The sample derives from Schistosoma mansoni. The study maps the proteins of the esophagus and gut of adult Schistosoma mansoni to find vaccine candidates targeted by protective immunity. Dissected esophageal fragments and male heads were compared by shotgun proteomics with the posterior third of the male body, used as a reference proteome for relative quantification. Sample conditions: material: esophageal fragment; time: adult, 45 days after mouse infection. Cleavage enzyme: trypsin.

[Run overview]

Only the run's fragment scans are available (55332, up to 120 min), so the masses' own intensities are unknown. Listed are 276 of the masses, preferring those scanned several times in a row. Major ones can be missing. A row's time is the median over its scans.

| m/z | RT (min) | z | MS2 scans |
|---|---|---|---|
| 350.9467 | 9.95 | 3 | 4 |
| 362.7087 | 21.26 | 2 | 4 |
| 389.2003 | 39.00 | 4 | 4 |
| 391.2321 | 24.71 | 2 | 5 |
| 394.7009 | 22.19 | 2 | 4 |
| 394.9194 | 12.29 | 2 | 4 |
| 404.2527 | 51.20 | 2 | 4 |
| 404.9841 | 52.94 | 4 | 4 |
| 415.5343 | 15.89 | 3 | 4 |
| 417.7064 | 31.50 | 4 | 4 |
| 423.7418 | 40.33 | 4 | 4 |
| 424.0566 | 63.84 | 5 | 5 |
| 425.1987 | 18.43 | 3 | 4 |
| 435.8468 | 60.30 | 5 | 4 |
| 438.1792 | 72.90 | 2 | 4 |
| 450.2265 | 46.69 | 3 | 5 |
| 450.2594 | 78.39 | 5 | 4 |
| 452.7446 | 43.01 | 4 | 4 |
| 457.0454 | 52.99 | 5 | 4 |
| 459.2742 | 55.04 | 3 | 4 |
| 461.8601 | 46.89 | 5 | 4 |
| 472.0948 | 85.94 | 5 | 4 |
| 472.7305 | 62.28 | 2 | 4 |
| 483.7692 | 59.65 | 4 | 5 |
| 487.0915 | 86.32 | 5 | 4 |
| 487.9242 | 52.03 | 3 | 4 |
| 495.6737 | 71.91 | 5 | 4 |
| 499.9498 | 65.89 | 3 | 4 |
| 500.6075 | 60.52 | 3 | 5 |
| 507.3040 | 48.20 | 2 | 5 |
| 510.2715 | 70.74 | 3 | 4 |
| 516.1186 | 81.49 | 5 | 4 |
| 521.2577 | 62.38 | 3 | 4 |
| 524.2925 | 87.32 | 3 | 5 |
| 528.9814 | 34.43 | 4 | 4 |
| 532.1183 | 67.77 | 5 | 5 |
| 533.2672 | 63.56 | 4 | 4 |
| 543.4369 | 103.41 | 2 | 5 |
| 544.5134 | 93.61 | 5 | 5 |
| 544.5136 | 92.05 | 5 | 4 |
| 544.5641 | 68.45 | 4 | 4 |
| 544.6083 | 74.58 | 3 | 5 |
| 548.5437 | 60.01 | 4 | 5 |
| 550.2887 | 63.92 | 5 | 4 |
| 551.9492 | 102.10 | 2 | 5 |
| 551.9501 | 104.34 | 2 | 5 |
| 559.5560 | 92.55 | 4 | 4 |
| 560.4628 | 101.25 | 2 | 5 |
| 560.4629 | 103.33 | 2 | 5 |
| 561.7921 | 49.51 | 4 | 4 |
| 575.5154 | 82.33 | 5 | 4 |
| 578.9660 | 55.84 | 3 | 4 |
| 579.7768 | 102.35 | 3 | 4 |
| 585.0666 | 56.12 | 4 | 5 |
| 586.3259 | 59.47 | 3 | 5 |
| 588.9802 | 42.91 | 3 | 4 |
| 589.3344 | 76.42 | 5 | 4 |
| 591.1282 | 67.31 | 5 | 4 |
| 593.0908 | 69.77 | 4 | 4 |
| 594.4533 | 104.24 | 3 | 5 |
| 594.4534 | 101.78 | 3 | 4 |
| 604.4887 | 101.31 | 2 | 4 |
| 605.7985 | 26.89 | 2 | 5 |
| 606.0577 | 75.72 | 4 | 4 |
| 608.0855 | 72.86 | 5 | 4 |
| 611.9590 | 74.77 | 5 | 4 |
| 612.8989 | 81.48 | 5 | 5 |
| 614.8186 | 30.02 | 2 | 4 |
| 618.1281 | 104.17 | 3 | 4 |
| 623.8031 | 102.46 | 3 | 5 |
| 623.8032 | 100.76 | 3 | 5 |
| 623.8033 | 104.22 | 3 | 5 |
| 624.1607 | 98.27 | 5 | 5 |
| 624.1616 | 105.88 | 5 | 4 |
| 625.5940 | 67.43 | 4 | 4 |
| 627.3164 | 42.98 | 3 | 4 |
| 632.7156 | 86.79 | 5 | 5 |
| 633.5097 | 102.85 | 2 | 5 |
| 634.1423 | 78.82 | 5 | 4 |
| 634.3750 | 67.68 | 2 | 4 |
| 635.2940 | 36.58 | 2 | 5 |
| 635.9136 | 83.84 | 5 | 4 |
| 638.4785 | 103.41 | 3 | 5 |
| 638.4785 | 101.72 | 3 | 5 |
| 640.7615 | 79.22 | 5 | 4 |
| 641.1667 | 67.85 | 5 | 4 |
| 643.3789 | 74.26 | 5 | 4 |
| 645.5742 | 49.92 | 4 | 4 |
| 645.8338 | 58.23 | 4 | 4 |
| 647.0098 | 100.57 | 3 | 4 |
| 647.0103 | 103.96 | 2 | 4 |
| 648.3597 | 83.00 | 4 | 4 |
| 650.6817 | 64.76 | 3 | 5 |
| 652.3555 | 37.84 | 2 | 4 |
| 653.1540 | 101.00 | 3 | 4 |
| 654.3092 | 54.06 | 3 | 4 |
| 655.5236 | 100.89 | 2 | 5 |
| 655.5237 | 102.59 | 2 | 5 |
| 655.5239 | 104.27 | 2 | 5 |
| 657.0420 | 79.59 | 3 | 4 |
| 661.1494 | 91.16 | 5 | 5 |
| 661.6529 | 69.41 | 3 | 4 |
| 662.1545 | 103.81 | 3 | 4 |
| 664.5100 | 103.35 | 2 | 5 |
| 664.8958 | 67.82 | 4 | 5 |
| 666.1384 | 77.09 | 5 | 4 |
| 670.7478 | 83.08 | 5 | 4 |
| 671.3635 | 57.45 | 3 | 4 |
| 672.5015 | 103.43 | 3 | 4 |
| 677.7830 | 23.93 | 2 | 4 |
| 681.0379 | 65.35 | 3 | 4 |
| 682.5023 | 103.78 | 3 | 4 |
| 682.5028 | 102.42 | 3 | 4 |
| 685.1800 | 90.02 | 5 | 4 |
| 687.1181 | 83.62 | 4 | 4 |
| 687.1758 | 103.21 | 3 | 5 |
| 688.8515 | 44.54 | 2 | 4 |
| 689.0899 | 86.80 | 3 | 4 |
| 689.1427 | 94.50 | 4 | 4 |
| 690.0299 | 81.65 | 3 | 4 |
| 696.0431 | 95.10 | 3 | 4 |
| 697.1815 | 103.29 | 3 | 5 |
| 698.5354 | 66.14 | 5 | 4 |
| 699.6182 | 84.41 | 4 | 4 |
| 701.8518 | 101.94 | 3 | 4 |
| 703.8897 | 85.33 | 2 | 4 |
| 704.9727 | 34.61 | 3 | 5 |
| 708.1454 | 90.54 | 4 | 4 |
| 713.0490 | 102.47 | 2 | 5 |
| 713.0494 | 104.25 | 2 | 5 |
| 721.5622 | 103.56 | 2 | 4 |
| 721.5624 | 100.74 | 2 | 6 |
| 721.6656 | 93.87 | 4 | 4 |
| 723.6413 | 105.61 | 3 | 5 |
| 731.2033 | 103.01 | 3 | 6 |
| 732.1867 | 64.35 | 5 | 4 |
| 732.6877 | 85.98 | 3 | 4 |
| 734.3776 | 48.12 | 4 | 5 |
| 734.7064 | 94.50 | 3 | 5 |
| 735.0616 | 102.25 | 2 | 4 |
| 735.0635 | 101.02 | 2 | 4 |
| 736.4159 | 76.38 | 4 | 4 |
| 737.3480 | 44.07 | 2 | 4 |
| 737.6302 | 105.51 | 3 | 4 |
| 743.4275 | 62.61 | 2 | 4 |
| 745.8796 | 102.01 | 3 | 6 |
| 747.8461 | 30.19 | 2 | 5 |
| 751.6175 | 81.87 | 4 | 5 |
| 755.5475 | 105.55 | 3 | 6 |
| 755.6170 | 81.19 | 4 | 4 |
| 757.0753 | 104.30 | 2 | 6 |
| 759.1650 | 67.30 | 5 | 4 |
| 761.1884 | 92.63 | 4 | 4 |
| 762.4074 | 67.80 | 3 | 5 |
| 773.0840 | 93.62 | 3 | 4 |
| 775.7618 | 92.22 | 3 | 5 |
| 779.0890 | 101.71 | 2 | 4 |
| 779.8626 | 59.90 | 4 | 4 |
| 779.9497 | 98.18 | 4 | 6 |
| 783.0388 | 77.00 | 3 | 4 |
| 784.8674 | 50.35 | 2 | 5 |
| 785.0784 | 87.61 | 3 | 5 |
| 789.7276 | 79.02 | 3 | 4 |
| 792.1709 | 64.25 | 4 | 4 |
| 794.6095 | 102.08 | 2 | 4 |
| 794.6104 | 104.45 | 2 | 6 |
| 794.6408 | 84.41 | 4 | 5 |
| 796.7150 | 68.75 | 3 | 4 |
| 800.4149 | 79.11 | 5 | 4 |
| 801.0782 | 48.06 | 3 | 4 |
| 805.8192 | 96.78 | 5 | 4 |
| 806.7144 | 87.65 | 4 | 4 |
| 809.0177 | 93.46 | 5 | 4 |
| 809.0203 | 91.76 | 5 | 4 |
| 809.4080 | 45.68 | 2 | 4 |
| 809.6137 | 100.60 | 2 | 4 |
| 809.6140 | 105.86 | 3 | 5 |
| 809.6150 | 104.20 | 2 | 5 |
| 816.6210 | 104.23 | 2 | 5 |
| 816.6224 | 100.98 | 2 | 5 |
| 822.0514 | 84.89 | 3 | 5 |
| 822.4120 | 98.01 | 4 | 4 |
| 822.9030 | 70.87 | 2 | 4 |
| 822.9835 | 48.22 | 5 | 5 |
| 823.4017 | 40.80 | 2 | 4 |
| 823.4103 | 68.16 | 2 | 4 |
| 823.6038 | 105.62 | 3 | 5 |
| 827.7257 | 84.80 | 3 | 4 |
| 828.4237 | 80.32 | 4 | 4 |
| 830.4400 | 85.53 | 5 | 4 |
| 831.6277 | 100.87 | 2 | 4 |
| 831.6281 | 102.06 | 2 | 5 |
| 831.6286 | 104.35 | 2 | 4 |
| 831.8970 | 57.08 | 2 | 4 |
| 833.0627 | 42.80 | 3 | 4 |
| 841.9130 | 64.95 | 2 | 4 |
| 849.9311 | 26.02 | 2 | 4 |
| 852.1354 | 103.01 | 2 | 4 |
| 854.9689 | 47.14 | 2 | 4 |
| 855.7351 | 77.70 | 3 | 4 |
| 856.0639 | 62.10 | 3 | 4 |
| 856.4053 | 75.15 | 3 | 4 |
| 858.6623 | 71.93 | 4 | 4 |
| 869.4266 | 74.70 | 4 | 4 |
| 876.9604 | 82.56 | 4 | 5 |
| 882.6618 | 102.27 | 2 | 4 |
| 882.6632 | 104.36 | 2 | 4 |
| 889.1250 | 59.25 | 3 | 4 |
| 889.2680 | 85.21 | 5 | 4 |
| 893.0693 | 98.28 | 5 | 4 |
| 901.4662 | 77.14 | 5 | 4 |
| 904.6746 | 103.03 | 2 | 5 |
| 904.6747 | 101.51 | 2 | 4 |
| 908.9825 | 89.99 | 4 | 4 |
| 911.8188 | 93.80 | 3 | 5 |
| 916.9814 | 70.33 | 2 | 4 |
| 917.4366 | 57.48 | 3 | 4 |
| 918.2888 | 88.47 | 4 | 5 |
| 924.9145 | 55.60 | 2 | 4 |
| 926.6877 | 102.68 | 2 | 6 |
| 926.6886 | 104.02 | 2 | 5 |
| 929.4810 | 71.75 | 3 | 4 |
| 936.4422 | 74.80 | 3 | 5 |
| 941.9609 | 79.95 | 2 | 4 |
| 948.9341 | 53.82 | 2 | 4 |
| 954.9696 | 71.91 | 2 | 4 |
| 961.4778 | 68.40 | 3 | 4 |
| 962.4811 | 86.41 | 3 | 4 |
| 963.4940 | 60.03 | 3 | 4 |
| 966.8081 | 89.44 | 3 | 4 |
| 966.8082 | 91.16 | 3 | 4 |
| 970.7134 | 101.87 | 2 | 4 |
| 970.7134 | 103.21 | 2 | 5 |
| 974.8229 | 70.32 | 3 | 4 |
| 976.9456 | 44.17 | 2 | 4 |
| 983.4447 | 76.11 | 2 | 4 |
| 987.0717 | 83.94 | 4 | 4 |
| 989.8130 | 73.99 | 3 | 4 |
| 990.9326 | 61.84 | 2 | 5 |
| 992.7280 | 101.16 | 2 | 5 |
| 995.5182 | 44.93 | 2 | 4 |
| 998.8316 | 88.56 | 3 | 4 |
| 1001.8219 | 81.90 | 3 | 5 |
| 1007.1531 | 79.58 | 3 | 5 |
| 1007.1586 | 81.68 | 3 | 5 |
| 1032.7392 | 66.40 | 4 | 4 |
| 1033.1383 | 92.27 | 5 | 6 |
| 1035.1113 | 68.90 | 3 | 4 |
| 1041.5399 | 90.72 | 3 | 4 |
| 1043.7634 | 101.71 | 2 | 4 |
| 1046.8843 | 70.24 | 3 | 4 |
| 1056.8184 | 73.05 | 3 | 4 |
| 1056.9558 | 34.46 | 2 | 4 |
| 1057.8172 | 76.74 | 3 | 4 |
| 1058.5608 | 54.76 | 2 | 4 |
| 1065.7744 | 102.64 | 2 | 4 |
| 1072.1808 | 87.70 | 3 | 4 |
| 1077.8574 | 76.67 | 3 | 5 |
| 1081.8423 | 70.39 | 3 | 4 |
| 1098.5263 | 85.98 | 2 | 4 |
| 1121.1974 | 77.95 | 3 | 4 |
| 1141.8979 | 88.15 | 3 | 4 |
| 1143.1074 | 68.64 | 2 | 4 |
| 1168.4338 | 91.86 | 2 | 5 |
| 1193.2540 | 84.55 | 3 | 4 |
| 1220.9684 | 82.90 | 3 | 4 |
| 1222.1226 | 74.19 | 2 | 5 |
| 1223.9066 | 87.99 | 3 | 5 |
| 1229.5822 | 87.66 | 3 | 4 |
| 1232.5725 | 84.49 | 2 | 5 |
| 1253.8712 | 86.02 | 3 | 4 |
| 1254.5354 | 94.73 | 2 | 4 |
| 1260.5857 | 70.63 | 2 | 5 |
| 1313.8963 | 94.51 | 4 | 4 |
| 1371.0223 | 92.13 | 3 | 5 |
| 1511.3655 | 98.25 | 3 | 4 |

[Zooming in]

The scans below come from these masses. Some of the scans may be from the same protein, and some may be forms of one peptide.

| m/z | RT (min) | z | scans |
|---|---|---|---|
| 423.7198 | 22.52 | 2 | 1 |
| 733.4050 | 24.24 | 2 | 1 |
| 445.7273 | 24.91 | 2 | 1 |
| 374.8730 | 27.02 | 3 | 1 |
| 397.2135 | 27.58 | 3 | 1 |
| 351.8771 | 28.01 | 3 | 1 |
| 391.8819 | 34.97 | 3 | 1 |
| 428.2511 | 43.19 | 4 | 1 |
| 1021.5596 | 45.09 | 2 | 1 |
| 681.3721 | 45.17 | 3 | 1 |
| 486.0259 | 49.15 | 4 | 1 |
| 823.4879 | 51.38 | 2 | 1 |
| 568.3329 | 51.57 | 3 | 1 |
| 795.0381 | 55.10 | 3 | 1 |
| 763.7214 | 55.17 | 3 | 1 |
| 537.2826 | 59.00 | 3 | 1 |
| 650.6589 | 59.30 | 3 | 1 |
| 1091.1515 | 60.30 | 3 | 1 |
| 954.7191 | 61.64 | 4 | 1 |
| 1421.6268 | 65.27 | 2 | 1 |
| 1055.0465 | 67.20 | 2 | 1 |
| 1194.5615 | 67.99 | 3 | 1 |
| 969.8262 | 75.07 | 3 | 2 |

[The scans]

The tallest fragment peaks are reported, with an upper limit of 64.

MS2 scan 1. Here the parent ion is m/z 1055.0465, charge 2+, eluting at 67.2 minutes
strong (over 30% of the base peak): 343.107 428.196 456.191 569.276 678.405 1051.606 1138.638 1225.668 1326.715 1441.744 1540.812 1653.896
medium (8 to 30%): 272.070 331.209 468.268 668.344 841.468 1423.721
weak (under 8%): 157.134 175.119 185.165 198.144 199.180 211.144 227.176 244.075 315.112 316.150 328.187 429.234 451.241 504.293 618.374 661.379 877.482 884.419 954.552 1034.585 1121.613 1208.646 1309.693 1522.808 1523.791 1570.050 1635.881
Peak identities: 175.12 y1 +R | 331.21 y3 +GV | 468.27 y4 +H | 678.41 y6 +PI | 841.47 y7 +Y | 954.55 y8 +L | 1051.61 y9 +P | 1138.64 y10 +S | 1225.67 y11 +S | 1326.72 y12 +T | 1441.74 y13 +D | 1540.81 y14 +V | 1653.90 y15 +I | 272.07 b2 +C[Carbamidomethyl]Q[Ammonia-loss] | 343.11 b3 +A | 456.19 b4 +I | 569.28 b5 +I | 668.34 b6 +V | 884.42 b8 +DT | 451.24 y4-NH3 | 661.38 y6-NH3 | 1034.59 y9-NH3 | 1121.61 y10-NH3 | 1208.65 y11-NH3 | 1309.69 y12-NH3 | 1423.72 y13-H2O | 1522.81 y14-H2O | 1523.79 y14-NH3 | 1635.88 y15-H2O | 244.08 a2 | 315.11 a3 | 428.20 a4 | 199.18 II-CO internal | 211.14 PL internal | 227.18 II internal | 316.15 VDT internal | 328.19 IVD internal | 429.23 IVDT internal | 504.29 PIHGV internal
Suggested sequence: C[Carbamidomethyl]Q[Ammonia-loss]AIIVDTSSPLYPIHGVR
Confidence in the match: 0.75
From: Basement membrane-specific heparan sulfate proteoglycan core protein (A0A5K4F322), if the peptide is right

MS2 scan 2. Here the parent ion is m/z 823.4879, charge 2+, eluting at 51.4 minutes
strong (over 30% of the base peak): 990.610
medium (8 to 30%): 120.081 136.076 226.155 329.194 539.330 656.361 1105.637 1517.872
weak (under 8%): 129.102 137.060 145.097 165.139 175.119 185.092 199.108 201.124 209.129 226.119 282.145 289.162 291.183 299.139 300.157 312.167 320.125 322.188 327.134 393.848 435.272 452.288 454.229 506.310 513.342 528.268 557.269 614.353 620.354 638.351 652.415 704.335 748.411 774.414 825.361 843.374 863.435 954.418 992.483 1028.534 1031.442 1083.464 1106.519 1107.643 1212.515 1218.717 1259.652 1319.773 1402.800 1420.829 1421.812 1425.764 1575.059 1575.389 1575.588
Peak identities: 175.12 y1 +R | 329.19 y3 +PG | 539.33 y5 +PI | 652.42 y6 +I | 990.61 y9 +PQL | 1105.64 y10 +D | 1218.72 y11 +I | 1319.77 y12 +T | 1420.83 y13 +T | 1517.87 y14 +P | 226.16 b2 +KP | 656.36 b6 | 1107.64 b10 | 312.17 y3-NH3 | 1402.80 y13-H2O | 209.13 b2-NH3 | 638.35 b6-H2O | 199.11 PT internal | 226.12 PQ internal | 282.15 PTT-H2O internal | 300.16 PTT internal | 452.29 PQLI internal | 454.23 IDPQ internal | 528.27 PTTID internal
Suggested sequence: KPTTIDPQLIPIPGR
Confidence in the match: 0.99
From: Basement membrane-specific heparan sulfate proteoglycan core protein (A0A5K4F322)

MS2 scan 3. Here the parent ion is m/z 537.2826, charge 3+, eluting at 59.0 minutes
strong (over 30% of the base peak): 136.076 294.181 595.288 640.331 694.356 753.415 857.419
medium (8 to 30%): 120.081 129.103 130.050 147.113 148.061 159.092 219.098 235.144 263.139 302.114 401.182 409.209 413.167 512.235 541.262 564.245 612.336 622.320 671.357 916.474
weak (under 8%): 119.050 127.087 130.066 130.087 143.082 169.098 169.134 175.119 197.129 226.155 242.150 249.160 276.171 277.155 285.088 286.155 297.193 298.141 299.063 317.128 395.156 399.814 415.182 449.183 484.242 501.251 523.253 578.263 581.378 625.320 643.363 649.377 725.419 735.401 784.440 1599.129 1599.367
Peak identities: 147.11 y1 +K | 294.18 y2 +F | 409.21 y3 +D | 595.29 y4 +W | 694.36 y5 +V | 857.42 y6 +Y | 226.16 b2 +KP | 297.19 b3 +A | 541.26 b5 +ED | 640.33 b6 +V | 753.42 b7 +I | 916.47 b8 +Y | 129.10 y1-H2O | 130.09 y1-NH3 | 276.17 y2-H2O | 277.16 y2-NH3 | 578.26 y4-NH3 | 523.25 b5-H2O | 622.32 b6-H2O | 735.40 b7-H2O | 612.34 a6 | 725.42 a7 | 169.10 PA internal | 235.14 YV-CO internal | 263.14 YV internal | 286.16 VW internal | 298.14 PAE internal | 302.11 WD internal | 401.18 VWD internal | 413.17 PAED internal | 415.18 AEDV internal | 449.18 WDF internal | 512.24 PAEDV internal | 564.25 YVWD internal | 625.32 PAEDVI internal | 120.08 Imm-F | 136.08 Imm-Y | 159.09 Imm-W
Suggested sequence: KPAEDVIYVWDFK
Confidence in the match: 0.99
From: Basement membrane-specific heparan sulfate proteoglycan core protein (A0A5K4F322)

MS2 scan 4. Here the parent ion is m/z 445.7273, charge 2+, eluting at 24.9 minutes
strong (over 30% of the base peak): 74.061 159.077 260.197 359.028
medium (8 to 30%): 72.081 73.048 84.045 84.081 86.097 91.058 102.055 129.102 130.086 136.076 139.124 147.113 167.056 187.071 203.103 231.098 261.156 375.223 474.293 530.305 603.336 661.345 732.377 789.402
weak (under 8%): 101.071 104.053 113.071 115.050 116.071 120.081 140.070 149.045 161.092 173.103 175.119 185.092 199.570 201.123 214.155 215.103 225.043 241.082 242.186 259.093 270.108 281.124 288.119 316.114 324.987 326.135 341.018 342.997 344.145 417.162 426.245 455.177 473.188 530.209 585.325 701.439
Peak identities: 147.11 y1 +K | 260.20 y2 +I | 375.22 y3 +D | 474.29 y4 +V | 603.34 y5 +E | 732.38 y6 +E | 789.40 y7 +G | 159.08 b2 +TG | 288.12 b3 +E | 417.16 b4 +E | 129.10 y1-H2O | 130.09 y1-NH3 | 242.19 y2-H2O | 585.33 y5-H2O | 270.11 b3-H2O | 74.06 a1 | 316.11 GEE internal | 326.14 EVD-H2O internal | 344.15 EVD internal | 473.19 EEVD internal | 72.08 Imm-V | 84.05 Imm-E-H2O | 84.08 Imm-K-NH3 | 86.10 Imm-L/I | 102.06 Imm-E
Suggested sequence: TGEEVDIK
Confidence in the match: 0.99
From: Basement membrane-specific heparan sulfate proteoglycan core protein (A0A5K4F322)

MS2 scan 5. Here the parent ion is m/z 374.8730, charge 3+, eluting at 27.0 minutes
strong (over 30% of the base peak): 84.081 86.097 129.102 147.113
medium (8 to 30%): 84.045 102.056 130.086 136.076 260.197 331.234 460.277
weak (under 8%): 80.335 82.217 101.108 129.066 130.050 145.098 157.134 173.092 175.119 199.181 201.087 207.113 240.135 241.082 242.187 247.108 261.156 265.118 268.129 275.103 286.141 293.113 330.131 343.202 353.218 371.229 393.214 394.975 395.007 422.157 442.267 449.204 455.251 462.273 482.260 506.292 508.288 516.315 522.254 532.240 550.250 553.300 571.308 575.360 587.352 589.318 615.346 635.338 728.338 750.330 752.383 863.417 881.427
Peak identities: 147.11 y1 +K | 260.20 y2 +I | 331.23 y3 +A | 460.28 y4 +E | 589.32 y5 +E | 752.38 y6 +Y | 881.43 y7 +E | 242.19 b2 +LK | 371.23 b3 +E | 863.42 b7 | 129.10 y1-H2O | 130.09 y1-NH3 | 442.27 y4-H2O | 571.31 y5-H2O | 353.22 b3-H2O | 173.09 EA-CO internal | 201.09 EA internal | 265.12 EY-CO internal | 275.10 EY-H2O internal | 293.11 EY internal | 330.13 EEA internal | 422.16 EYE internal | 550.25 KEYE internal | 84.05 Imm-E-H2O | 84.08 Imm-K-NH3 | 86.10 Imm-L/I | 101.11 Imm-K | 102.06 Imm-E | 136.08 Imm-Y
Suggested sequence: LKEYEEAIK
Confidence in the match: 0.99
From: Basement membrane-specific heparan sulfate proteoglycan core protein (A0A5K4F322)

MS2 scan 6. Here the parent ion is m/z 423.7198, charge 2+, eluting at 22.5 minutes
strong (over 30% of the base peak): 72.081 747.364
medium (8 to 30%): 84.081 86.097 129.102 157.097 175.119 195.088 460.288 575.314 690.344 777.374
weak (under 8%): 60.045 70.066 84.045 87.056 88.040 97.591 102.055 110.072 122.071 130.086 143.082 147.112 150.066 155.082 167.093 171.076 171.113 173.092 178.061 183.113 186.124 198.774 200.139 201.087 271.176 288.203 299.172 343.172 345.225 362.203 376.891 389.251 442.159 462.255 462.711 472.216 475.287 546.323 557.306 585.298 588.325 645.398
Peak identities: 175.12 y1 +R | 288.20 y2 +L | 389.25 y3 +T | 460.29 y4 +A | 575.31 y5 +D | 690.34 y6 +D | 747.36 y7 +G | 157.10 b2 +VG | 271.18 y2-NH3 | 557.31 y5-H2O | 129.10 a2 | 155.08 AT-H2O internal | 173.09 AT internal | 72.08 Imm-V | 86.10 Imm-L/I | 88.04 Imm-D
Suggested sequence: VGDDATLR
Confidence in the match: 0.99
From: Basement membrane-specific heparan sulfate proteoglycan core protein (A0A5K4F322)
Probable second peptide in the scan: AEVAINTK, 2+, precursor 423.24. Ions: 147.11 y1 | 201.09 b2 | 362.20 y3 | 475.29 y4 | 546.32 y5 | 645.40 y6

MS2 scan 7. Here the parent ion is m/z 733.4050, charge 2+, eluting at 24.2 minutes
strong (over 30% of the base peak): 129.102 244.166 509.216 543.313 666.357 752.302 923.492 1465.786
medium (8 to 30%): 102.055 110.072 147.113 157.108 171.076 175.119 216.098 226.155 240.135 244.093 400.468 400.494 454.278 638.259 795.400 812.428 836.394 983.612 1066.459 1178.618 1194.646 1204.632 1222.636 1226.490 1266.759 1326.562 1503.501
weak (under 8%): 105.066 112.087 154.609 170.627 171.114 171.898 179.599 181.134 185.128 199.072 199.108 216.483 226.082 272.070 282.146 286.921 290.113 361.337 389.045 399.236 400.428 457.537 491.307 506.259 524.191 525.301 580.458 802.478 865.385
Peak identities: 147.11 y1 +K | 244.17 y2 +P | 543.31 y5 +PTT | 454.28 b4 | 666.36 b6 +PD | 795.40 b7 +E | 923.49 b8 +K | 1222.64 b11 +PTT | 129.10 y1-H2O | 226.16 y2-H2O | 525.30 y5-H2O | 1194.65 y11-H2O | 1204.63 b11-H2O | 102.06 Imm-E | 112.09 Imm-R-NH3
Suggested sequence: RPSIPDEKPTTPK
Confidence in the match: 0.99
From: Basement membrane-specific heparan sulfate proteoglycan core protein (A0A5K4F322)

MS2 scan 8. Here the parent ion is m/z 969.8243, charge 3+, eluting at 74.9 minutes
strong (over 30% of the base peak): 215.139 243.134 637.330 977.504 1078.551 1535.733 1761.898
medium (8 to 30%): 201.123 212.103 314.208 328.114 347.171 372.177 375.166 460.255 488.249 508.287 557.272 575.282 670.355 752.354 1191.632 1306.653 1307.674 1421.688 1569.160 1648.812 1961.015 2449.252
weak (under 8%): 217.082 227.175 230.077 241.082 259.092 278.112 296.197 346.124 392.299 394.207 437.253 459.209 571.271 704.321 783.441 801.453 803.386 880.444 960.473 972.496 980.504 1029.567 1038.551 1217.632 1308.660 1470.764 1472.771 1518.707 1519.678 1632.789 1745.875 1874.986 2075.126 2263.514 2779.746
Peak identities: 437.25 y3 +YVR | 508.29 y4 +A | 637.33 y5 +E | 752.35 y6 +D | 880.44 y7 +K | 977.50 y8 +P | 1078.55 y9 +T | 1191.63 y10 +L | 1306.65 y11 +D | 1421.69 y12 +D | 1535.73 y13 +N | 1648.81 y14 +L | 1761.90 y15 +L | 1874.99 y16 +I | 2449.25 y22 | 243.13 b2 +LE | 372.18 b3 +E | 459.21 b4 +S | 960.47 y8-NH3 | 1518.71 y13-NH3 | 972.50 y17-H2O^2 | 215.14 a2 | 201.12 LS internal | 212.10 PGG internal | 217.08 ES internal | 227.18 IL internal | 230.08 ND internal | 241.08 EE-H2O internal | 259.09 EE internal | 278.11 GGY internal | 296.20 LSI-H2O internal | 314.21 LSI internal | 328.11 EES-H2O internal | 346.12 EES internal | 375.17 PGGY internal | 488.25 PGGYL internal | 575.28 PGGYLS internal | 704.32 PKDEAY internal
Suggested sequence: LEESPGGYLSILLNDDLTPKDEAYVR
Confidence in the match: 0.99
From: Basement membrane-specific heparan sulfate proteoglycan core protein (A0A5K4F322)

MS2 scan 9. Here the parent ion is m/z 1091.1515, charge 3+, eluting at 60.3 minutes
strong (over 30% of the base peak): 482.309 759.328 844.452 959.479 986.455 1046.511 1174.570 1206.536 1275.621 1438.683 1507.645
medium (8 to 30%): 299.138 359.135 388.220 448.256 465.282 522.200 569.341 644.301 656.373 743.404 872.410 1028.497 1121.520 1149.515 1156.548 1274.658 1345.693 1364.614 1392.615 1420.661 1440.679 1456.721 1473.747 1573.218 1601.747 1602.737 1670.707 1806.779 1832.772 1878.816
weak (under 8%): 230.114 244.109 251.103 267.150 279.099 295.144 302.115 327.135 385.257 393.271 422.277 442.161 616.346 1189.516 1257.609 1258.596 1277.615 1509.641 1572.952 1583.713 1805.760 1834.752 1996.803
Peak identities: 385.26 y3 +PIR | 482.31 y4 +P | 569.34 y5 +S | 656.37 y6 +S | 743.40 y7 +S | 844.45 y8 +T | 959.48 y9 +D | 1046.51 y10 +S | 1174.57 y11 +Q | 1275.62 y12 +T | 1438.68 y13 +Y | 1601.75 y14 +Y | 644.30 b6 | 759.33 b7 +D | 872.41 b8 +L | 986.46 b9 +N | 1149.52 b10 +Y | 1206.54 b11 +G | 1392.62 b12 +W | 1507.65 b13 +D | 1670.71 b14 +Y | 465.28 y4-NH3 | 1028.50 y10-H2O | 1257.61 y12-H2O | 1258.60 y12-NH3 | 1420.66 y13-H2O | 1189.52 b11-NH3 | 1121.52 a10 | 230.11 TQ internal | 244.11 GW internal | 251.10 DY-CO internal | 279.10 DY internal | 299.14 YY-CO internal | 302.12 WD internal | 327.14 YY internal | 359.14 GWD internal | 442.16 DYY internal | 522.20 YGWD internal | 1602.74 y14 13C
Suggested sequence: TGDRVDDLNYGWDYYYTQSDTSSSPPIR
Confidence in the match: 0.99
From: Basement membrane-specific heparan sulfate proteoglycan core protein (A0A5K4F322)
Probable second peptide in the scan: FFVNTVQAGSGALSVTVDGPSK, 2+, precursor 1091.07. Ions: 295.14 b2 | 388.22 y4 | 1274.66 y14 | 1345.69 y15 | 1473.75 y16

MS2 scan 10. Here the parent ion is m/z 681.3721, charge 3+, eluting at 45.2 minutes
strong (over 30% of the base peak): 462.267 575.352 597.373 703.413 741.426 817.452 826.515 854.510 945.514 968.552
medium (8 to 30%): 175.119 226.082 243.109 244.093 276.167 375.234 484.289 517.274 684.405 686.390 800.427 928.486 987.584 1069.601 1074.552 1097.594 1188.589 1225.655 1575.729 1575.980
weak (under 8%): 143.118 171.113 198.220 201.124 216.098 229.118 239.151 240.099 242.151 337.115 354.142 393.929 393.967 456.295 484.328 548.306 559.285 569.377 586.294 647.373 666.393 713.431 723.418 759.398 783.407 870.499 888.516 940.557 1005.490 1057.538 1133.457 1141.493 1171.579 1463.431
Peak identities: 175.12 y1 +R | 276.17 y2 +T | 375.23 y3 +V | 462.27 y4 +S | 575.35 y5 +I | 703.41 y6 +Q | 817.45 y7 +N | 945.51 y8 +Q | 1074.55 y9 +E | 1188.59 y10 +N | 484.29 b4 | 597.37 b5 +I | 684.41 b6 +S | 741.43 b7 +G | 854.51 b8 +L | 968.55 b9 +N | 1097.59 b10 +E | 1225.66 b11 +Q | 686.39 y6-NH3 | 800.43 y7-NH3 | 928.49 y8-NH3 | 1057.54 y9-NH3 | 1171.58 y10-NH3 | 586.29 y10-NH3^2 | 239.15 b2-NH3 | 666.39 b6-H2O | 723.42 b7-H2O | 456.30 a4 | 569.38 a5 | 713.43 a7 | 826.52 a8 | 940.56 a9 | 1069.60 a10 | 143.12 GL-CO internal | 171.11 GL internal | 201.12 IS internal | 216.10 NE-CO internal | 226.08 NE-H2O internal | 229.12 VE internal | 242.15 QI internal | 243.11 QN internal | 244.09 NE internal
Suggested sequence: VRVEISGLNEQNQISVTR
Confidence in the match: 0.99
From: Basement membrane-specific heparan sulfate proteoglycan core protein (A0A5K4F322)

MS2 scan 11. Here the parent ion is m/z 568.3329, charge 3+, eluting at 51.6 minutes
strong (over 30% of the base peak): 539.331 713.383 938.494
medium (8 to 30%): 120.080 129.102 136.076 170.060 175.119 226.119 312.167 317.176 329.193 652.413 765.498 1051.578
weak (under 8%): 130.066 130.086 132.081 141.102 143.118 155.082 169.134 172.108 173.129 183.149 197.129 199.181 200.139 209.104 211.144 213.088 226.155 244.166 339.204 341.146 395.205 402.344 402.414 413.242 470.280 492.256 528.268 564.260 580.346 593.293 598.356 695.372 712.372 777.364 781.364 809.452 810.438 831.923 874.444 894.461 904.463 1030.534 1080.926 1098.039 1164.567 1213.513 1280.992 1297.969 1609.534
Peak identities: 175.12 y1 +R | 329.19 y3 +PG | 539.33 y5 +PI | 652.41 y6 +I | 765.50 y7 +L | 598.36 b5 | 713.38 b6 +D | 810.44 b7 +P | 938.49 b8 +Q | 1051.58 b9 +L | 312.17 y3-NH3 | 580.35 b5-H2O | 695.37 b6-H2O | 155.08 PG internal | 183.15 IP-CO internal | 211.14 IP internal | 213.09 DP internal | 226.12 PQ internal | 339.20 PQL internal | 341.15 DPQ internal | 413.24 PTTI internal | 528.27 PTTID internal
Suggested sequence: [Carbamidomethyl]-KPTTIDPQLIPIPGR
Confidence in the match: 0.30
Lower-ranked matches: K[Carbamidomethyl]PTTIDPQLIPIPGR 0.05
Localization is not certain.
From: Basement membrane-specific heparan sulfate proteoglycan core protein (A0A5K4F322), if the peptide is right

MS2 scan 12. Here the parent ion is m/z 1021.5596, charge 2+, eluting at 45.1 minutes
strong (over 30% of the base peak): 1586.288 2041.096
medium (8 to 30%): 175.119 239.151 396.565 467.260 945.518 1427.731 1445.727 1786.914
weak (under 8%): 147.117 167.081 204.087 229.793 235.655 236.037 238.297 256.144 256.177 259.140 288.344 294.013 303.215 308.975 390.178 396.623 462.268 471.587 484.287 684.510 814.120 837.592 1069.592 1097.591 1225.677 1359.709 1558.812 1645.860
Same neutral mass as scan 10, in a different charge state and at about the same time. Recurring here: scan 10's b4, b10, b11, y1, y4 and y8.
Peak identities: 175.12 y1 +R | 462.27 y4 +SVT | 945.52 y8 | 1445.73 y13 | 1558.81 y14 +I | 1786.91 y16 +VE | 256.18 b2 +VR | 484.29 b4 +VE | 1097.59 b10 | 1225.68 b11 +Q | 259.14 y2-NH3 | 1427.73 y13-H2O | 239.15 b2-NH3 | 467.26 b4-NH3
Suggested sequence: VRVEISGLNEQNQISVTR
Confidence in the match: 0.90
From: Basement membrane-specific heparan sulfate proteoglycan core protein (A0A5K4F322)

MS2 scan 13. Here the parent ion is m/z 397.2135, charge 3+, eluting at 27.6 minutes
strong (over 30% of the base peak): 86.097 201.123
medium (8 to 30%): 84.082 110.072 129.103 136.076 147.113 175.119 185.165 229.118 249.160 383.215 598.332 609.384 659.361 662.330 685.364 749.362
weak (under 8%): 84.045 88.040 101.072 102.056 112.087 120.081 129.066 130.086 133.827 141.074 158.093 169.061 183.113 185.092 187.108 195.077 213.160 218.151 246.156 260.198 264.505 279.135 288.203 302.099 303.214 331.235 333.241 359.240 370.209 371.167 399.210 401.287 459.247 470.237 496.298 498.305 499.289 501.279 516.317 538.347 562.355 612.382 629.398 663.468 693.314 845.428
Peak identities: 147.11 y1 +K | 303.21 y2 +R | 662.33 y5 +PM[Oxidation]D | 749.36 y6 +S | 213.16 b2 +LV | 129.10 y1-H2O | 130.09 y1-NH3 | 501.28 y4-CH4SO | 598.33 y5-CH4SO | 685.36 y6-CH4SO | 185.17 a2 | 84.08 Imm-K-NH3 | 86.10 Imm-L/I | 88.04 Imm-D | 112.09 Imm-R-NH3
Suggested sequence: LVDISPM[Oxidation]DRK
Confidence in the match: 0.99
From: Basement membrane-specific heparan sulfate proteoglycan core protein (A0A5K4F322)

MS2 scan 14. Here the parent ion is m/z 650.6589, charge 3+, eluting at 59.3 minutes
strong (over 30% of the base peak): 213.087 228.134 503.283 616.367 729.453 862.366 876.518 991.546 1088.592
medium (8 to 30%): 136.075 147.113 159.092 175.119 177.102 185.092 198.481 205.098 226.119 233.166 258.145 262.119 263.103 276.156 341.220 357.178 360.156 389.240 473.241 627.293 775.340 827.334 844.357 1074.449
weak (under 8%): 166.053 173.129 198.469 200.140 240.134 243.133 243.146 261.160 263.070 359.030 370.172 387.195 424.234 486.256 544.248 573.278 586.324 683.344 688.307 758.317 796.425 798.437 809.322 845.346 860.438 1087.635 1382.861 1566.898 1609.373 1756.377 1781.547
Peak identities: 147.11 y1 +K | 276.16 y2 +E | 389.24 y3 +L | 503.28 y4 +N | 616.37 y5 +I | 729.45 y6 +L | 876.52 y7 +F | 991.55 y8 +D | 1088.59 y9 +P | 387.20 b4 | 573.28 b5 +W | 688.31 b6 +D | 775.34 b7 +S | 862.37 b8 +S | 1074.45 b10 +PD | 258.15 y2-H2O | 486.26 y4-NH3 | 370.17 b4-NH3 | 758.32 b7-NH3 | 844.36 b8-H2O | 845.35 b8-NH3 | 185.09 SP internal | 200.14 IN-CO internal | 213.09 PD internal | 228.13 IN internal | 233.17 FL-CO internal | 243.13 LE internal | 243.15 NK internal | 261.16 FL internal | 263.10 DF internal | 341.22 LIN internal | 357.18 NLE internal | 360.16 PDF internal | 473.24 PDFL internal | 544.25 NKWD internal | 586.32 PDFLI internal | 159.09 Imm-W
Suggested sequence: GSNKWDSSPDFLINLEK
Confidence in the match: 0.99
From: Basement membrane-specific heparan sulfate proteoglycan core protein (A0A5K4F322)

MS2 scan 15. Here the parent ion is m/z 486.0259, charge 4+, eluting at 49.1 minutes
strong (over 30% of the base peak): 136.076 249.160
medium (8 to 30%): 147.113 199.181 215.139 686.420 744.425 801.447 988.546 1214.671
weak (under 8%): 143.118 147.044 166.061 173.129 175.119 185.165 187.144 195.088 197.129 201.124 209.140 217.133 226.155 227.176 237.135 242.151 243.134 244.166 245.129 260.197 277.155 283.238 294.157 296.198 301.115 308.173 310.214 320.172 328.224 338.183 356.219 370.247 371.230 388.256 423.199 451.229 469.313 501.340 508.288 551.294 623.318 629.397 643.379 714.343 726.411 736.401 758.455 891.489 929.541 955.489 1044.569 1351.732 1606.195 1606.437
Peak identities: 147.11 y1 +K | 260.20 y2 +I | 388.26 y3 +Q | 501.34 y4 +L | 629.40 y5 +Q | 686.42 y6 +G | 801.45 y7 +D | 929.54 y8 +K | 1044.57 y9 +D | 1214.67 y11 +GL | 1351.73 y12 +H | 277.16 b2 +YL | 370.25 y3-H2O | 371.23 y3-NH3 | 249.16 a2 | 173.13 TV-CO internal | 187.14 IT-CO internal | 195.09 HG internal | 197.13 IT-H2O internal | 201.12 TV internal | 209.14 VH-CO internal | 215.14 IT internal | 237.14 VH internal | 242.15 QL internal | 294.16 VHG internal | 301.12 DGQ internal | 308.17 HGL internal | 310.21 LIT-H2O internal | 320.17 TVH-H2O internal | 328.22 LIT internal | 338.18 TVH internal | 423.20 HGLD internal | 136.08 Imm-Y
Suggested sequence: YLITVHGLDKDGQLQIK
Confidence in the match: 0.99
From: Basement membrane-specific heparan sulfate proteoglycan core protein (A0A5K4F322)
Probable second peptide in the scan: ILEIPFTSSPKPK, 3+, precursor 486.29. Ions: 227.18 b2 | 244.17 y2 | 356.22 b3 | 469.31 y4 | 643.38 y6 | 744.43 y7 | 891.49 y8 | 988.55 y9

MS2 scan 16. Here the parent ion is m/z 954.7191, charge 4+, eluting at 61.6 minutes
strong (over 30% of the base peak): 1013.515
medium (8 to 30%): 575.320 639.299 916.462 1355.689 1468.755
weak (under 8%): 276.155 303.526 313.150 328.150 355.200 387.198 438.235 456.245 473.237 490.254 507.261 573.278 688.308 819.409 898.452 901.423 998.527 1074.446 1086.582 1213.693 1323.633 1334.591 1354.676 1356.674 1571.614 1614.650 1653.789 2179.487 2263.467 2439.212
Against scan 14, the neutral mass is about 1865.89 Da heavier. Shared peaks include scan 14's b4, b5, b6, b10 and y2.
Peak identities: 276.16 y2 +EK | 490.25 y4 +DV | 819.41 y7 +TLD | 916.46 y8 +P | 1013.52 y9 +P | 507.26 y9^2 | 1468.76 y13 | 387.20 b4 | 573.28 b5 +W | 688.31 b6 +D | 1074.45 b10 | 1334.59 b12 +FL | 898.45 y8-H2O | 1354.68 y12-NH3 | 328.15 PET internal | 456.25 PETK internal | 473.24 PDFL internal | 639.30 PPTLDD internal | 1355.69 y12-NH3 13C
Suggested sequence: GSNKWDSSPDFLINLEKDTAEPETKPPTLDDVEK
Confidence in the match: 0.90
From: Basement membrane-specific heparan sulfate proteoglycan core protein (A0A5K4F322)

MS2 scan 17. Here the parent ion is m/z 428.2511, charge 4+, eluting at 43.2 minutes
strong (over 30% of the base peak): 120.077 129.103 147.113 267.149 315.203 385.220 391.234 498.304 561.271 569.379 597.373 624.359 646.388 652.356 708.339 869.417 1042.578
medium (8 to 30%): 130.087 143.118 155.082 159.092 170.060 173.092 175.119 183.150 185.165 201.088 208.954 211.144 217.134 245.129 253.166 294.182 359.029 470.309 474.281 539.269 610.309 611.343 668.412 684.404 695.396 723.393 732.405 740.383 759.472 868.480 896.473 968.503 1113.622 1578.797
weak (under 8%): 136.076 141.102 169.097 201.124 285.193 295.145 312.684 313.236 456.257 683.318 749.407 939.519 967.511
Peak identities: 147.11 y1 +K | 294.18 y2 +F | 391.23 y3 +P | 1042.58 y9 | 1113.62 y10 +A | 385.22 b3 +LRD | 498.30 b4 +L | 597.37 b5 +V | 668.41 b6 +A | 129.10 y1-H2O | 130.09 y1-NH3 | 253.17 b2-NH3 | 470.31 a4 | 569.38 a5 | 539.27 PNRGN internal | 652.36 PNRGNL internal
Suggested sequence: LRDLVAPNRGNLPFK
Confidence in the match: 0.99
From: Basement membrane-specific heparan sulfate proteoglycan core protein (A0A5K4F322)
Probable second peptide in the scan: AEIVEEHLWR, 3+, precursor 427.89. Ions: 175.12 y1 | 201.09 b2 | 474.28 y3 | 611.34 y4 | 740.38 y5 | 968.50 y7

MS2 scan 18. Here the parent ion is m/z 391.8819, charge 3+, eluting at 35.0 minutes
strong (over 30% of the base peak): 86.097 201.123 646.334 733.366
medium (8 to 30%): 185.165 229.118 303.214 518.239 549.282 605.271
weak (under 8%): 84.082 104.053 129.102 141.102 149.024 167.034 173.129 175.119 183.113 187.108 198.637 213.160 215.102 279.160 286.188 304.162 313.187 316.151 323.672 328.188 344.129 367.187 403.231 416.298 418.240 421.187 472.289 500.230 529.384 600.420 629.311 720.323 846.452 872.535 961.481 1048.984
Relative to scan 13, the neutral mass is about 15.99 Da lighter. Shared peaks include that scan's b2 and y2. Shifted by that mass: that scan's y5 to 646.33, y6 to 733.37.
Peak identities: 303.21 y2 +RK | 418.24 y3 +D | 549.28 y4 +M | 646.33 y5 +P | 323.67 y5^2 | 733.37 y6 +S | 367.19 y6^2 | 846.45 y7 +I | 961.48 y8 +D | 213.16 b2 +LV | 328.19 b3 +D | 129.10 y1-H2O | 286.19 y2-NH3 | 629.31 y5-NH3 | 185.17 a2 | 173.13 IS-CO internal | 183.11 IS-H2O internal | 187.11 VD-CO internal | 201.12 IS internal | 215.10 VD internal | 229.12 DI internal | 316.15 DIS internal | 344.13 PMD internal | 500.23 PMDR internal | 84.08 Imm-K-NH3 | 86.10 Imm-L/I | 104.05 Imm-M
Suggested sequence: LVDISPMDRK
Confidence in the match: 0.99
From: Basement membrane-specific heparan sulfate proteoglycan core protein (A0A5K4F322)
Probable second peptide in the scan: RKPISLGNTAILKR, 4+, precursor 392.50. Ions: 175.12 y1 | 416.30 y3 | 529.38 y4 | 600.42 y5 | 872.54 y8

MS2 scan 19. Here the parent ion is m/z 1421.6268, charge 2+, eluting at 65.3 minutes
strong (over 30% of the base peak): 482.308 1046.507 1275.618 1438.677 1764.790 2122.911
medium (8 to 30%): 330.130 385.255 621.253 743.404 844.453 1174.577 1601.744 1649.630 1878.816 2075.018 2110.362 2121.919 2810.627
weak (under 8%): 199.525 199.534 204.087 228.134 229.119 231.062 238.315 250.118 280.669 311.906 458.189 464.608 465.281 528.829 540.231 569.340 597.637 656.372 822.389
Against scan 9, the neutral mass is about 429.19 Da lighter. The peaks in common include scan 9's y6, y7, y8, y10, y11, y12, y13 and y14. Moved by the same mass: that scan's b7 to 330.13 (b3 here).
Peak identities: 385.26 y3 +PIR | 482.31 y4 +P | 569.34 y5 +S | 656.37 y6 +S | 743.40 y7 +S | 844.45 y8 +T | 1046.51 y10 +SD | 1174.58 y11 +Q | 1275.62 y12 +T | 1438.68 y13 +Y | 1601.74 y14 +Y | 330.13 b3 +VDD | 465.28 y4-NH3 | 540.23 b5-NH3 | 228.13 LN internal | 229.12 DL internal | 231.06 DD internal | 458.19 DDLN internal
Suggested sequence: VDDLNYGWDYYYTQSDTSSSPPIR
Confidence in the match: 0.99
From: Basement membrane-specific heparan sulfate proteoglycan core protein (A0A5K4F322)

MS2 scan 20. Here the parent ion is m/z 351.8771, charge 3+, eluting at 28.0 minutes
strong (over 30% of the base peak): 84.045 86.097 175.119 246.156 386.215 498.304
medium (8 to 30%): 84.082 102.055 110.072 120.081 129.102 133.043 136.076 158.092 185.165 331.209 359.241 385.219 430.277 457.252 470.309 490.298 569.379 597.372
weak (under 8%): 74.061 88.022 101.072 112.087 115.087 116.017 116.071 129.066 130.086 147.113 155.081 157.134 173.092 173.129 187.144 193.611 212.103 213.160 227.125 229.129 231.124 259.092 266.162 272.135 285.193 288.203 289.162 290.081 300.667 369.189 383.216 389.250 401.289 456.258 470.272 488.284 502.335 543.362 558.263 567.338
Relative to scan 17, this peptide measures about 656.37 Da lighter. Shared peaks include that scan's b3, b4 and b5. Shifted by that mass: that scan's y9 to 386.22 (y3 here), y10 to 457.25 (y4 here).
Peak identities: 175.12 y1 +R | 289.16 y2 +N | 386.22 y3 +P | 193.61 y3^2 | 457.25 y4 +A | 229.13 y4^2 | 385.22 b3 +LRD | 498.30 b4 +L | 597.37 b5 +V | 158.09 y1-NH3 | 272.14 y2-NH3 | 369.19 y3-NH3 | 470.31 a4 | 569.38 a5 | 185.17 LV-CO internal | 212.10 PN internal | 213.16 LV internal | 86.10 Imm-L/I | 112.09 Imm-R-NH3
Suggested sequence: LRDLVAPNR
Confidence in the match: 0.99
From: Basement membrane-specific heparan sulfate proteoglycan core protein (A0A5K4F322)

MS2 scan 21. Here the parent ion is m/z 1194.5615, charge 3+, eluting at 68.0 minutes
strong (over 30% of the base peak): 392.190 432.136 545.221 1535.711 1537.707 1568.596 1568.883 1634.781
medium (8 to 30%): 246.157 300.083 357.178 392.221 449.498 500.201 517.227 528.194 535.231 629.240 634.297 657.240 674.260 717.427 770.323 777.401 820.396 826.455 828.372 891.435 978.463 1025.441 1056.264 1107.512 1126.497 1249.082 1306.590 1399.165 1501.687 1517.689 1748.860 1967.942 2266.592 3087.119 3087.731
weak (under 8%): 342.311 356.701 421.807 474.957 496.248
Peak identities: 246.16 y2 +AR | 535.23 y4 +C[Carbamidomethyl]E | 634.30 y5 +V | 820.40 y7 +SV | 891.44 y8 +A | 978.46 y9 +S | 1107.51 y10 +E | 1535.71 y14 | 1634.78 y15 +V | 1967.94 y18 +GYL | 432.14 b4 | 545.22 b5 +I | 674.26 b6 +E | 1517.69 y14-H2O | 300.08 b3-H2O | 528.19 b5-NH3 | 657.24 b6-NH3 | 770.32 b7-NH3 | 1126.50 b11-NH3 | 517.23 a5 | 357.18 NIE internal
Suggested sequence: DSDNIEIAIDGLDNEGYLVGNEKESASVVC[Carbamidomethyl]EAR
Confidence in the match: 0.90
From: Basement membrane-specific heparan sulfate proteoglycan core protein (A0A5K4F322)

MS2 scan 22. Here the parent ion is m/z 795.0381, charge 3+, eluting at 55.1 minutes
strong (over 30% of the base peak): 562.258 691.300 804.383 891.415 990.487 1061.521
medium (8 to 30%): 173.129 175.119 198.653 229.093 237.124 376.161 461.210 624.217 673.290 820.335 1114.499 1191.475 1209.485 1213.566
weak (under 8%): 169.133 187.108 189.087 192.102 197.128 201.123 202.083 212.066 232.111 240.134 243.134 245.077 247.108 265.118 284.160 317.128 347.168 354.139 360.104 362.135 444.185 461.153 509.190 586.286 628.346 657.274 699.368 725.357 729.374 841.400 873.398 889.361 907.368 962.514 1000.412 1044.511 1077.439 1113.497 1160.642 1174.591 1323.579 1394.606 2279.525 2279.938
Peak identities: 175.12 y1 +R | 347.17 y3 +GD | 461.21 y4 +N | 562.26 y5 +T | 691.30 y6 +E | 804.38 y7 +L | 891.42 y8 +S | 990.49 y9 +V | 1061.52 y10 +A | 265.12 b2 +YT | 509.19 b4 +DE | 624.22 b5 +D | 820.34 b7 +PV | 907.37 b8 +S | 1209.49 b11 +TSN | 444.19 y4-NH3 | 673.29 y6-H2O | 873.40 y8-H2O | 247.11 b2-H2O | 362.14 b3-H2O | 889.36 b8-H2O | 1077.44 b10-H2O | 1191.48 b11-H2O | 237.12 a2 | 169.13 PV-CO internal | 173.13 SL-CO internal | 187.11 VS internal | 189.09 ST internal | 197.13 PV internal | 201.12 SL internal | 202.08 SN internal | 243.13 LE internal | 245.08 DE internal | 284.16 PVS internal | 360.10 DED internal | 461.15 TDED internal | 586.29 PVSTSN internal
Suggested sequence: YTDEDPVSTSNIAVSLETNGDR
Confidence in the match: 0.99
From: Basement membrane-specific heparan sulfate proteoglycan core protein (A0A5K4F322)

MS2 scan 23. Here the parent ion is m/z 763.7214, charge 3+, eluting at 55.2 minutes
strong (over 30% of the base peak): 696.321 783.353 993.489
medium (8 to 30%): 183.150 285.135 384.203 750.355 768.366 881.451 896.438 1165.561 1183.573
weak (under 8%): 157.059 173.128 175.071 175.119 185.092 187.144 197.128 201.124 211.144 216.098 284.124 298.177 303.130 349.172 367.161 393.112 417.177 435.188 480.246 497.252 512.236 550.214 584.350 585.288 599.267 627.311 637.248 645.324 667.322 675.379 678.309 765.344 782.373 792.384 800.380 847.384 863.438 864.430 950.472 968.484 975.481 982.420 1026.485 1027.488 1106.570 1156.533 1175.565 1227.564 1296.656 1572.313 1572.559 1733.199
Peak identities: 349.17 y3 +SDK | 512.24 y4 +Y | 599.27 y5 +S | 696.32 y6 +P | 783.35 y7 +S | 896.44 y8 +I | 993.49 y9 +P | 497.25 y9^2 | 1106.57 y10 +I | 285.14 b2 +FH | 384.20 b3 +V | 667.32 b6 +PGE | 768.37 b7 +T | 881.45 b8 +I | 968.48 b9 +S | 1183.57 b11 +SQ | 1296.66 b12 +I | 678.31 y6-H2O | 765.34 y7-H2O | 975.48 y9-H2O | 750.36 b7-H2O | 863.44 b8-H2O | 950.47 b9-H2O | 1165.56 b11-H2O | 173.13 IS-CO internal | 175.07 SS internal | 183.15 IP-CO internal | 185.09 SP internal | 197.13 VP internal | 201.12 IS internal | 211.14 IP internal | 216.10 SQ internal | 284.12 PGE internal | 298.18 PIS internal | 303.13 SSQ internal | 435.19 SPSY internal | 550.21 PSYSD internal | 585.29 PGETIS internal | 645.32 PISPSY internal
Suggested sequence: FHVPGETISSQIPISPSYSDK
Confidence in the match: 0.99
From: Basement membrane-specific heparan sulfate proteoglycan core protein (A0A5K4F322)

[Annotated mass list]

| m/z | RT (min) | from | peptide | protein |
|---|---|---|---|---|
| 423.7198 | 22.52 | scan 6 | VGDDATLR | Basement membrane-specific heparan sulfate proteoglycan core protein (A0A5K4F322) |
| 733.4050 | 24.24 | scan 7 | RPSIPDEKPTTPK | Basement membrane-specific heparan sulfate proteoglycan core protein (A0A5K4F322) |
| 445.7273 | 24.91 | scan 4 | TGEEVDIK | Basement membrane-specific heparan sulfate proteoglycan core protein (A0A5K4F322) |
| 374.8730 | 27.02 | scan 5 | LKEYEEAIK | Basement membrane-specific heparan sulfate proteoglycan core protein (A0A5K4F322) |
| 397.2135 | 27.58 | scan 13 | LVDISPM[Oxidation]DRK | Basement membrane-specific heparan sulfate proteoglycan core protein (A0A5K4F322) |
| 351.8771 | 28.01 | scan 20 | LRDLVAPNR | Basement membrane-specific heparan sulfate proteoglycan core protein (A0A5K4F322) |
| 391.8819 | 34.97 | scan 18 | LVDISPMDRK | Basement membrane-specific heparan sulfate proteoglycan core protein (A0A5K4F322) |
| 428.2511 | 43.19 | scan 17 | LRDLVAPNRGNLPFK | Basement membrane-specific heparan sulfate proteoglycan core protein (A0A5K4F322) |
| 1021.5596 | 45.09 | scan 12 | VRVEISGLNEQNQISVTR | Basement membrane-specific heparan sulfate proteoglycan core protein (A0A5K4F322) |
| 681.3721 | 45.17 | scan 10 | VRVEISGLNEQNQISVTR | Basement membrane-specific heparan sulfate proteoglycan core protein (A0A5K4F322) |
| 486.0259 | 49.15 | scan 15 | YLITVHGLDKDGQLQIK | Basement membrane-specific heparan sulfate proteoglycan core protein (A0A5K4F322) |
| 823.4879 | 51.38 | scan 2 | KPTTIDPQLIPIPGR | Basement membrane-specific heparan sulfate proteoglycan core protein (A0A5K4F322) |
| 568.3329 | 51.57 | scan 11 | [Carbamidomethyl]-KPTTIDPQLIPIPGR (only a guess) | Basement membrane-specific heparan sulfate proteoglycan core protein (A0A5K4F322), if the peptide is right |
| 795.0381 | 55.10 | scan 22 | YTDEDPVSTSNIAVSLETNGDR | Basement membrane-specific heparan sulfate proteoglycan core protein (A0A5K4F322) |
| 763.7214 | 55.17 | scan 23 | FHVPGETISSQIPISPSYSDK | Basement membrane-specific heparan sulfate proteoglycan core protein (A0A5K4F322) |
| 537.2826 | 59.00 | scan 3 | KPAEDVIYVWDFK | Basement membrane-specific heparan sulfate proteoglycan core protein (A0A5K4F322) |
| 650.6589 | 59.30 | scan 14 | GSNKWDSSPDFLINLEK | Basement membrane-specific heparan sulfate proteoglycan core protein (A0A5K4F322) |
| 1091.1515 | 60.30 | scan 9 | TGDRVDDLNYGWDYYYTQSDTSSSPPIR | Basement membrane-specific heparan sulfate proteoglycan core protein (A0A5K4F322) |
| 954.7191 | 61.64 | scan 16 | GSNKWDSSPDFLINLEKDTAEPETKPPTLDDVEK | Basement membrane-specific heparan sulfate proteoglycan core protein (A0A5K4F322) |
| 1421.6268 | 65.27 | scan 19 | VDDLNYGWDYYYTQSDTSSSPPIR | Basement membrane-specific heparan sulfate proteoglycan core protein (A0A5K4F322) |
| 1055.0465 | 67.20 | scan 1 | C[Carbamidomethyl]Q[Ammonia-loss]AIIVDTSSPLYPIHGVR (uncertain) | Basement membrane-specific heparan sulfate proteoglycan core protein (A0A5K4F322), if the peptide is right |
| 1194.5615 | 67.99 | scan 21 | DSDNIEIAIDGLDNEGYLVGNEKESASVVC[Carbamidomethyl]EAR | Basement membrane-specific heparan sulfate proteoglycan core protein (A0A5K4F322) |
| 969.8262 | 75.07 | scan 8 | LEESPGGYLSILLNDDLTPKDEAYVR | Basement membrane-specific heparan sulfate proteoglycan core protein (A0A5K4F322) |

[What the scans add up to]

- Scans 2, 3, 4, 5, 6, 7, 8, 9, 10, 12, 13, 14, 15, 16, 17, 18, 19, 20, 21, 22 and 23: 19 peptides of Basement membrane-specific heparan sulfate proteoglycan core protein (A0A5K4F322). These scans cover residues 4152-4172, 4174-4199, 4225-4246, 4300-4347, 4399-4413, 4423-4435, 4456-4463, 4592-4601, 4621-4648, 4658-4683, 4719-4735, 4753-4765 and 4805-4847 of its 6807 residues. Scans 1 and 11 may belong here too.